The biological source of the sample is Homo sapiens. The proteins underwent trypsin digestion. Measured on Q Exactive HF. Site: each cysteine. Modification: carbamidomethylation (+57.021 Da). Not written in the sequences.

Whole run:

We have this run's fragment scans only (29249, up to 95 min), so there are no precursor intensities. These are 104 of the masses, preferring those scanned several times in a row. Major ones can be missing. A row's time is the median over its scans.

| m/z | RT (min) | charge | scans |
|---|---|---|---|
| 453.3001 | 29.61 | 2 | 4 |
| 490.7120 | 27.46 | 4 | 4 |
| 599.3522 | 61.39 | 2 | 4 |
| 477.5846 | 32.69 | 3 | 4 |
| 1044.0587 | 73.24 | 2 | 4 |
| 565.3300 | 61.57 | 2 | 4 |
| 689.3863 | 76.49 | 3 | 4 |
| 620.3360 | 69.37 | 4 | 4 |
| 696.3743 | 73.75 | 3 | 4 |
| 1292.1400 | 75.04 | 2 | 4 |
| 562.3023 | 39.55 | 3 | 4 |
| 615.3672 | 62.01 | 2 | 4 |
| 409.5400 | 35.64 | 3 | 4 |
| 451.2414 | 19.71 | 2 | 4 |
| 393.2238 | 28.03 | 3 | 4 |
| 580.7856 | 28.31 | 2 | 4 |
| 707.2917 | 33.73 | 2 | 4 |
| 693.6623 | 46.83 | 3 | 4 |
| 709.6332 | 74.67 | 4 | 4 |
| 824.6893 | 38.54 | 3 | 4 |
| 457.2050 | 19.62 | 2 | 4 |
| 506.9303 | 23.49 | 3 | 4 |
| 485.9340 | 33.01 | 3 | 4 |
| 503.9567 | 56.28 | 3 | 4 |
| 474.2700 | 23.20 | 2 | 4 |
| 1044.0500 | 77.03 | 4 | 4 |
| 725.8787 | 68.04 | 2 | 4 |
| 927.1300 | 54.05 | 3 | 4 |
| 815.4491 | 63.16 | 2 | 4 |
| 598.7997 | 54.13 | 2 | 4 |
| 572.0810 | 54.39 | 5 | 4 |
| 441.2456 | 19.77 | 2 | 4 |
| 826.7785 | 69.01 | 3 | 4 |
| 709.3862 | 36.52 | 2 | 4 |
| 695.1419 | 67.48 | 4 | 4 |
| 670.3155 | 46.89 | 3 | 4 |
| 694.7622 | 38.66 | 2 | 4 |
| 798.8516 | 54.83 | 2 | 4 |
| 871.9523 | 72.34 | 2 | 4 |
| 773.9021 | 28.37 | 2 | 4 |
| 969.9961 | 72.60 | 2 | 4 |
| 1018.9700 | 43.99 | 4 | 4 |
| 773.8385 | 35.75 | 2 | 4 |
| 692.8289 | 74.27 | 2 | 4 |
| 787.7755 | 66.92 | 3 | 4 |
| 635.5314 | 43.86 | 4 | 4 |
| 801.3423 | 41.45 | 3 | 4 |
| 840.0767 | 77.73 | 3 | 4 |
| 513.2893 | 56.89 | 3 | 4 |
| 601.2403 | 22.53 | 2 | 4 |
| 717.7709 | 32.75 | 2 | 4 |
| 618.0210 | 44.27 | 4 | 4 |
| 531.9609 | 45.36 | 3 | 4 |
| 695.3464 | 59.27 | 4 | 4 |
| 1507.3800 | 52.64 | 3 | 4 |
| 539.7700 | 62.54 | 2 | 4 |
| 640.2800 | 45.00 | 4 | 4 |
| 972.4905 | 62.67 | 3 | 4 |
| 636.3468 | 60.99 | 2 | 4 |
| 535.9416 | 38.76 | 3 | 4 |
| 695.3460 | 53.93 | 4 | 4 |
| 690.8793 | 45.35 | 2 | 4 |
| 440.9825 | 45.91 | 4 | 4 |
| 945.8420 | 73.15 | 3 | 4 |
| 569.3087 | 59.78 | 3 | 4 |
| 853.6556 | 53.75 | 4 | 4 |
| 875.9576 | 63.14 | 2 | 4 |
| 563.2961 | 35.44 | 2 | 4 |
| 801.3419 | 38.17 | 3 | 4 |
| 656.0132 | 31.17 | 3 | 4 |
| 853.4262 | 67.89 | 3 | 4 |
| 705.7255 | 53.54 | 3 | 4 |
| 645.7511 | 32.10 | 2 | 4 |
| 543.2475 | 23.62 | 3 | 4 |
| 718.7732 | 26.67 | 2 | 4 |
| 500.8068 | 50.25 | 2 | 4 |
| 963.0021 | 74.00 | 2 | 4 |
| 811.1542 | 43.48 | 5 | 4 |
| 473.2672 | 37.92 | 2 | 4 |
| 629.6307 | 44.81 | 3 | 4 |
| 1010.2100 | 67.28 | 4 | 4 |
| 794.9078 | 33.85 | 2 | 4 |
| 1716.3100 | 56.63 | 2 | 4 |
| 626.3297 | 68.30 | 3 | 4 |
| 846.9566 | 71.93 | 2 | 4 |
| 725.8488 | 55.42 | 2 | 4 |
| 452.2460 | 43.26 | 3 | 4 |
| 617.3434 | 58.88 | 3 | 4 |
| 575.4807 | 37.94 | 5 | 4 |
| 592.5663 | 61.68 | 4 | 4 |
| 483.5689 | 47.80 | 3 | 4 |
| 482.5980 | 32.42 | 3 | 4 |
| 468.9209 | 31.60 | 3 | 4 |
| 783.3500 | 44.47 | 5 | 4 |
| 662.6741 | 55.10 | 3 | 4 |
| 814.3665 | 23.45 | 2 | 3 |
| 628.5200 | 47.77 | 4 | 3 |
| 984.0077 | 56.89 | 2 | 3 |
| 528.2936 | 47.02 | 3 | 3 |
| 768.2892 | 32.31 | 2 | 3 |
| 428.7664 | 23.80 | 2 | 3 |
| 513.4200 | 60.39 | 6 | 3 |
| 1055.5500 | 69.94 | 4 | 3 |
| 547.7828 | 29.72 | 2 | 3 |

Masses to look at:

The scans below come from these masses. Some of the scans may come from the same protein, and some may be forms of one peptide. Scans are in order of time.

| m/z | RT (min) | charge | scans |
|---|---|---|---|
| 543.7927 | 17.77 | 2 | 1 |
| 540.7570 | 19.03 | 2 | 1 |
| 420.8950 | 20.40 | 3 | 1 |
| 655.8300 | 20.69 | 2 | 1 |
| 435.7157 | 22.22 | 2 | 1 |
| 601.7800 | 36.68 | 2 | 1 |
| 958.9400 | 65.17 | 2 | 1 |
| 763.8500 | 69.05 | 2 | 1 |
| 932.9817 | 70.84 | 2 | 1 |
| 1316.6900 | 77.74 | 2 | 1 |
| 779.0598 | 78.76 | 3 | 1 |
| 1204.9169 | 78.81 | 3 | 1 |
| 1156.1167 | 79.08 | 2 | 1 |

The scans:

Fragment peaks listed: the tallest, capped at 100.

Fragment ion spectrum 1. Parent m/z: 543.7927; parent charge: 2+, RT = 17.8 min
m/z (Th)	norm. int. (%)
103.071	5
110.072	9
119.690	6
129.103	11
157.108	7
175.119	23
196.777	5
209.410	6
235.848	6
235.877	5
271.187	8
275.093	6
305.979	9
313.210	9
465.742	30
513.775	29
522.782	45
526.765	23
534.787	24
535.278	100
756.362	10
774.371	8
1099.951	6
Fragment assignments: y1 +R at 175.119; y6 at 774.371; y7++ +R at 465.742; b2 +RR at 313.210; y1-H2O at 157.108; y6-H2O at 756.362; precursor-H2O++ at 534.787; precursor-NH3++ at 535.278
Top candidate: RREEVNQR
Estimated probability: 90%
From: Nuclear receptor-binding protein (NRBP1, Q9UHY1)

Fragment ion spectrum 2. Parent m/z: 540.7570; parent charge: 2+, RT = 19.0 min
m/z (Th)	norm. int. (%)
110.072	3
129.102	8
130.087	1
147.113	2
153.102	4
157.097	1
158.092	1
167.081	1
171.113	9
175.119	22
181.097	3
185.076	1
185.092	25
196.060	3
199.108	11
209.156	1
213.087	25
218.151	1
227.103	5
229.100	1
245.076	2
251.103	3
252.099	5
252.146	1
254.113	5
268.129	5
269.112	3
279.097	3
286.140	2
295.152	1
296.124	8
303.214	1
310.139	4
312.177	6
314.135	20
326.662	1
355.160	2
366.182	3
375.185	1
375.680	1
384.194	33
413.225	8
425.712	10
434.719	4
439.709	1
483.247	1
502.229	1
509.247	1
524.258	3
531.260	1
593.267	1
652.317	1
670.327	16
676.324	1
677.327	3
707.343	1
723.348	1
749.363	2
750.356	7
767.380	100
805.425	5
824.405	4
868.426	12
Fragment assignments: y1 +R at 175.119; y2 +H at 312.177; y3 +T at 413.225; y5 +EQ at 670.327; y6 +P at 767.380; y6++ at 384.194; y7 +T at 868.426; y7++ at 434.719; y8++ +P at 483.247; b2 +DP at 213.087; b3 +T at 314.135; y1-NH3 at 158.092; y2-NH3 at 295.152; y4-NH3 at 524.258; y5-H2O at 652.317; y5-H2O++ at 326.662; y6-H2O at 749.363; y6-NH3 at 750.356; y6-H2O++ at 375.185; y6-NH3++ at 375.680; y7-H2O++ at 425.712; b3-H2O at 296.124; a2 at 185.092; a3 at 286.140; internal-PT-CO at 171.113; internal-PT-H2O at 181.097; internal-PT at 199.108; internal-PE at 227.103; internal-PEQ at 355.160; internal-PEQTH at 593.267; imm H at 110.072
Top candidate: DPTPEQTHR
Estimated probability: 99%
From: Alpha-2-antiplasmin (SERPINF2, P08697)

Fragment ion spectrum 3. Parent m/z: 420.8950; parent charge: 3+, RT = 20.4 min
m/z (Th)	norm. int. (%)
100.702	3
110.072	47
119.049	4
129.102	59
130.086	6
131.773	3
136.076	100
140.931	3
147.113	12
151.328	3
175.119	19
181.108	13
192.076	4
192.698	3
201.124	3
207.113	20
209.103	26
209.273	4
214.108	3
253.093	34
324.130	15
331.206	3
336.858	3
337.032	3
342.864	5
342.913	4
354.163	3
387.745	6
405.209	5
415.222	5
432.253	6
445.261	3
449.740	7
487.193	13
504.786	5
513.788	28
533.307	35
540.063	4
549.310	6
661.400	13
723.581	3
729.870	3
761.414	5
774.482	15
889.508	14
Fragment assignments: y1 +K at 147.113; y3 +ER at 432.253; y4 +T at 533.307; y5 +K at 661.400; y5++ at 331.206; y6 +L at 774.482; y6++ at 387.745; y7 +D at 889.508; y7++ at 445.261; y8++ +H at 513.788; y8+++ at 342.864; y9++ +A at 549.310; b4 at 487.193; y1-H2O at 129.102; y1-NH3 at 130.086; y8-H2O++ at 504.786; b3-H2O at 354.163; a2 at 207.113; internal-AH-CO at 181.108; internal-AH at 209.103; internal-HD at 253.093; internal-AHD at 324.130; imm H at 110.072; imm Y at 136.076
Top candidate: YAHDLKTERK
Estimated probability: 99%
From: Formin-binding protein 1-like (FNBP1L, Q5T0N5)

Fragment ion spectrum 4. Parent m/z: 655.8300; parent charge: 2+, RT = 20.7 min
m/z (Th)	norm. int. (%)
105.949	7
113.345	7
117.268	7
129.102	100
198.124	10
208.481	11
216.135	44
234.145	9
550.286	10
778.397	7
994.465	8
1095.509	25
Fragment assignments: y2 +SK at 234.145; y5 +SQT at 550.286; y7 +DI at 778.397; y9 +SE at 994.465; y10 +T at 1095.509; b2 +SK at 216.135; y1-H2O at 129.102; b2-H2O at 198.124
Top candidate: SKTSEDISQTSK
Estimated probability: 90%
From: Actin-binding LIM protein 3 (ABLIM3, O94929)

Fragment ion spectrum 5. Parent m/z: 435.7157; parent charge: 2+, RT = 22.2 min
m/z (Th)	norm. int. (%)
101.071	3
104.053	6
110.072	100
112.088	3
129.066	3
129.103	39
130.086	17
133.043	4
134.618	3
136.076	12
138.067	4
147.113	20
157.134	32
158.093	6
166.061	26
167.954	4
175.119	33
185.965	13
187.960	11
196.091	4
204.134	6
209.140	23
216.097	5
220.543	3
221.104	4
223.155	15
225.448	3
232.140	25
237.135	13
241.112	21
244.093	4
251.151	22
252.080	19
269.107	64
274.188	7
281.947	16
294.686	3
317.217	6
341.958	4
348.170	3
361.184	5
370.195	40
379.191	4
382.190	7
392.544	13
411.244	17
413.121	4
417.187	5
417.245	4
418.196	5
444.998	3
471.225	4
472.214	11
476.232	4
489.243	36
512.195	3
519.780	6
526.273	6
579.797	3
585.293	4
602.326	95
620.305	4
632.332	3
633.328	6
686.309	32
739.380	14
Fragment assignments: y1 +R at 175.119; y2 +G at 232.140; y3 +E at 361.184; y4 +Q at 489.243; y5 +L at 602.326; y6 +H at 739.380; y6++ at 370.195; b2 +MH at 269.107; b3 +L at 382.190; y1-NH3 at 158.093; y4-H2O at 471.225; y4-NH3 at 472.214; y5-NH3 at 585.293; a2 at 241.112; internal-HL-CO at 223.155; internal-HL at 251.151; imm Q at 101.071; imm M at 104.053; imm H at 110.072; imm R-NH3 at 112.088
Top candidate: MHLQEGR
Estimated probability: 99%
From: Formin-binding protein 1-like (FNBP1L, Q5T0N5)

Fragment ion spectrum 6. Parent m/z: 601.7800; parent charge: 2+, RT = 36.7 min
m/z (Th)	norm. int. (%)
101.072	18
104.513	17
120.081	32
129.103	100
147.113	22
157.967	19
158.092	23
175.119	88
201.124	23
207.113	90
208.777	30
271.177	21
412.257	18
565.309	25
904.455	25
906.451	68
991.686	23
Fragment assignments: nothing assigned
Top candidate: unknown

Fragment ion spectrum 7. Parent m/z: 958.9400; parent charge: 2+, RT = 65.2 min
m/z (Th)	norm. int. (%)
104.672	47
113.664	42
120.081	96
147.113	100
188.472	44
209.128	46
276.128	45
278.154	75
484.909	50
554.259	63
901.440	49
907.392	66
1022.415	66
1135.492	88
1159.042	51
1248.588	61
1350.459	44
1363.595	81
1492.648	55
Fragment assignments: y1 +K at 147.113; y2 +M at 278.154; y4 +EF at 554.259; y14++ at 901.440; b7 at 907.392; b8 +D at 1022.415; b9 +L at 1135.492; b10 +I at 1248.588; b11 +D at 1363.595; b12 +E at 1492.648; imm F at 120.081
Top candidate: DRTQQYDDLIDEFMK
Estimated probability: 99%
From: NAD-dependent malic enzyme, mitochondrial (ME2, P23368)

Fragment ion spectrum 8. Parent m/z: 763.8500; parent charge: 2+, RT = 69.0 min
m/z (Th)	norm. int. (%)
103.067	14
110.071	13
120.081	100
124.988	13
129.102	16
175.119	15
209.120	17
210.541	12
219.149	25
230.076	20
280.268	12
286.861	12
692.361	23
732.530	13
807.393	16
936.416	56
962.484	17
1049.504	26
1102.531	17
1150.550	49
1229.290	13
Fragment assignments: y1 +R at 175.119; y5 at 692.361; y6 +D at 807.393; y7 +E at 936.416; y8 +L at 1049.504; y9 +T at 1150.550; b3 +DGG at 230.076; imm F at 120.081
Top candidate: DGGFTLEDICMLR
Estimated probability: 99%
From: Phosphatidylinositol-3,5-bisphosphate 3-phosphatase MTMR14 (MTMR14, Q8NCE2)

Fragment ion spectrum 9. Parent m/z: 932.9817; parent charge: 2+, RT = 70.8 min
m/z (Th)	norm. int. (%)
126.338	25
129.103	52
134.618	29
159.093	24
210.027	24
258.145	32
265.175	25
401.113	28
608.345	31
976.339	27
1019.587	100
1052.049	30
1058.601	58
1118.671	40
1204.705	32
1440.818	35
Fragment assignments: y5 at 608.345; y9 at 1019.587; y10 +V at 1118.671; b3 +SGL at 258.145; y1-H2O at 129.103
Top candidate: SGLEECAVALNLFLSNK
Estimated probability: 90%
From: Tetratricopeptide repeat protein 39B (TTC39B, Q5VTQ0)

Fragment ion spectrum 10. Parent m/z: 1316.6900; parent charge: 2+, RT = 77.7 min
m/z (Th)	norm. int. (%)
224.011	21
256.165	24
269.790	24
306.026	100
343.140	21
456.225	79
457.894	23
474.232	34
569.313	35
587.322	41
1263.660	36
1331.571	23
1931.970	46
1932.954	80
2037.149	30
Fragment assignments: y11 at 1263.660; y17 at 1931.970; b3 +AAI at 256.165; b6 +LSM at 587.322; b6-H2O at 569.313
Top candidate: AAILSMLPEEDVVATNENVVTLFR at M+1
Estimated probability: 60%
Runners-up: something else (40%)
From: Tetratricopeptide repeat protein 39B (TTC39B, Q5VTQ0), if the peptide is right

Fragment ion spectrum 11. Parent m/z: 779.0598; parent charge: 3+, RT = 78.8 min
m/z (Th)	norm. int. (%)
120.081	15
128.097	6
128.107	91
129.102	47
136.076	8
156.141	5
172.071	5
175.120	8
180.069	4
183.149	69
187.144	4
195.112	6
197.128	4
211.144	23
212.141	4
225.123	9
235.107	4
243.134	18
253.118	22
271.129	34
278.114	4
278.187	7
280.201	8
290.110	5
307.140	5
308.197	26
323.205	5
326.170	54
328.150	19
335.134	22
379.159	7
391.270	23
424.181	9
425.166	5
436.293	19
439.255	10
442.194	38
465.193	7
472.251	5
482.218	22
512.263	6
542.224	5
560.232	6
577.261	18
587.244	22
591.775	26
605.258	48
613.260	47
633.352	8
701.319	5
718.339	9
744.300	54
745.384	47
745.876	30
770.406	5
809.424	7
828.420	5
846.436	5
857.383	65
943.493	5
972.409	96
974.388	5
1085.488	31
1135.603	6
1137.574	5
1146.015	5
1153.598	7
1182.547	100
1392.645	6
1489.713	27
Fragment assignments: y1 +R at 175.120; y3 +CF at 482.218; y4 +M at 613.260; y5 +M at 744.300; y6 +L at 857.383; y7 +D at 972.409; y8 +L at 1085.488; y9 +P at 1182.547; y9++ at 591.775; y13++ at 809.424; b2 +[Acetyl]-LD at 271.129; b3 +G at 328.150; b4 +N at 442.194; b5 +Y at 605.258; b6 +L at 718.339; b7 +K at 846.436; b8 +P at 943.493; b8++ at 472.251; y3-NH3 at 465.193; b2-H2O at 253.118; b4-H2O at 424.181; b4-NH3 at 425.166; b5-H2O at 587.244; b6-NH3 at 701.319; b7-H2O at 828.420; b9-NH3++ at 512.263; b10-H2O at 1135.603; a1 at 128.107; a2 at 243.134; a5 at 577.261; internal-GN at 172.071; internal-PI-CO at 183.149; internal-PP at 195.112; internal-PI at 211.144; internal-NY at 278.114; internal-PPI at 308.197; internal-KPP at 323.205; internal-PLD at 326.170; internal-GNY at 335.134; internal-LKPP at 436.293; internal-IPLD at 439.255; imm F at 120.081; imm Y at 136.076
Top candidate: [Acetyl]-LDGNYLKPPIPLDLMMCFR
Estimated probability: 85%
Runners-up: something else (15%)
From: Prolargin (PRELP, P51888)

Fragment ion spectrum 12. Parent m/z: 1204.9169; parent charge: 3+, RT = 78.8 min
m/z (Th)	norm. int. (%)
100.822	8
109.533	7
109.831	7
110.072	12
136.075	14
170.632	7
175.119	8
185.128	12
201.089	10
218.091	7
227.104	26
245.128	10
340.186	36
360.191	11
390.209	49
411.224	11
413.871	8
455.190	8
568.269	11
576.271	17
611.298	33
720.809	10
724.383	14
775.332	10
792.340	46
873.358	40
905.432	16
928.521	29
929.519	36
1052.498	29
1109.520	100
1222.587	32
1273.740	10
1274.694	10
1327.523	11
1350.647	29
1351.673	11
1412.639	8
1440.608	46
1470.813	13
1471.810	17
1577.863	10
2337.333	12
Fragment assignments: y1 +R at 175.119; y3 +QS at 390.209; y5 +AD at 576.271; y7 +SE at 792.340; y8 +I at 905.432; y9 +F at 1052.498; y10 +G at 1109.520; y11 +L at 1222.587; y12 +Q at 1350.647; b7 at 873.358; b11 at 1327.523; b12 +I at 1440.608; b12++ at 720.809; y2-NH3 at 245.128; y7-NH3 at 775.332; internal-LA at 185.128; internal-PE at 227.104; internal-IPE at 340.186; internal-PELA at 411.224; internal-PNEN at 455.190; internal-PNENI at 568.269; internal-PELAAE at 611.298; imm H at 110.072
Top candidate: HLSCDLM[Oxidation]PNENIPELAAELVQLGFISEADQSR
Estimated probability: 90%
From: Nuclear receptor-binding protein (NRBP1, Q9UHY1)

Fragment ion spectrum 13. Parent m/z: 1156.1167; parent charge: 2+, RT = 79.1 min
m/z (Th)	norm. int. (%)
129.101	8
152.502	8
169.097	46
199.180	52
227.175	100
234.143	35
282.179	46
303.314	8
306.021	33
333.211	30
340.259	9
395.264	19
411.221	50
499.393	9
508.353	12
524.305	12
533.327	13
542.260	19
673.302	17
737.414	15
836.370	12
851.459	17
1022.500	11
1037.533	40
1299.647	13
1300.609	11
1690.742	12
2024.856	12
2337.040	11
Fragment assignments: y2 +SK at 234.143; y3 +V at 333.211; y5 +SI at 533.327; y7 +GF at 737.414; y8 +N at 851.459; y9 +W at 1037.533; b2 +LI at 227.175; b3 +L at 340.259; b5 +PA at 508.353; y1-H2O at 129.101; a2 at 199.180; internal-PA at 169.097; internal-LPA at 282.179; internal-ILPA at 395.264; internal-PALE at 411.221; internal-PALEM at 542.260; internal-PALEMM at 673.302
Top candidate: LILPALEMMYVWNGFSIVSK
Estimated probability: 90%
From: Tetratricopeptide repeat protein 39B (TTC39B, Q5VTQ0)

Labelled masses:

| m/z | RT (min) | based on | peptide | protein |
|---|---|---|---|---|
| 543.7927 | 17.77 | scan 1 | RREEVNQR | NRBP1 |
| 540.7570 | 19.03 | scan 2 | DPTPEQTHR | SERPINF2 |
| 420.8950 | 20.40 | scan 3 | YAHDLKTERK | FNBP1L |
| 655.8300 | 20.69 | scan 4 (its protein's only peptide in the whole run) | SKTSEDISQTSK | ABLIM3 (rests on one peptide) |
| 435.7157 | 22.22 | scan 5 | MHLQEGR | FNBP1L |
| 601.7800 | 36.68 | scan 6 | unknown | - |
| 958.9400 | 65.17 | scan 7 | DRTQQYDDLIDEFMK | ME2 |
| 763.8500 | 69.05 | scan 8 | DGGFTLEDICMLR | MTMR14 |
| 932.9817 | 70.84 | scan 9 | SGLEECAVALNLFLSNK | TTC39B |
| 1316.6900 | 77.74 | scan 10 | AAILSMLPEEDVVATNENVVTLFR at M+1 (uncertain) | TTC39B, if the peptide is right |
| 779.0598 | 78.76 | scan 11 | [Acetyl]-LDGNYLKPPIPLDLMMCFR | PRELP |
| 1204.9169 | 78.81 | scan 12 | HLSCDLM[Oxidation]PNENIPELAAELVQLGFISEADQSR | NRBP1 |
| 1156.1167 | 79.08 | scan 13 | LILPALEMMYVWNGFSIVSK | TTC39B |

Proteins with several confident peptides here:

- Scans 1 and 12: 2 peptides of Nuclear receptor-binding protein (NRBP1, Q9UHY1). These scans cover residues 67-74 and 475-506 of its 535 residues.
- Scans 3 and 5: 2 peptides of Formin-binding protein 1-like (FNBP1L, Q5T0N5). These scans cover residues 104-120 of its 605 residues.
- Scans 9 and 13: 2 peptides of Tetratricopeptide repeat protein 39B (TTC39B, Q5VTQ0). These scans cover residues 134-150 and 533-552 of its 682 residues. Scan 10 may belong here too.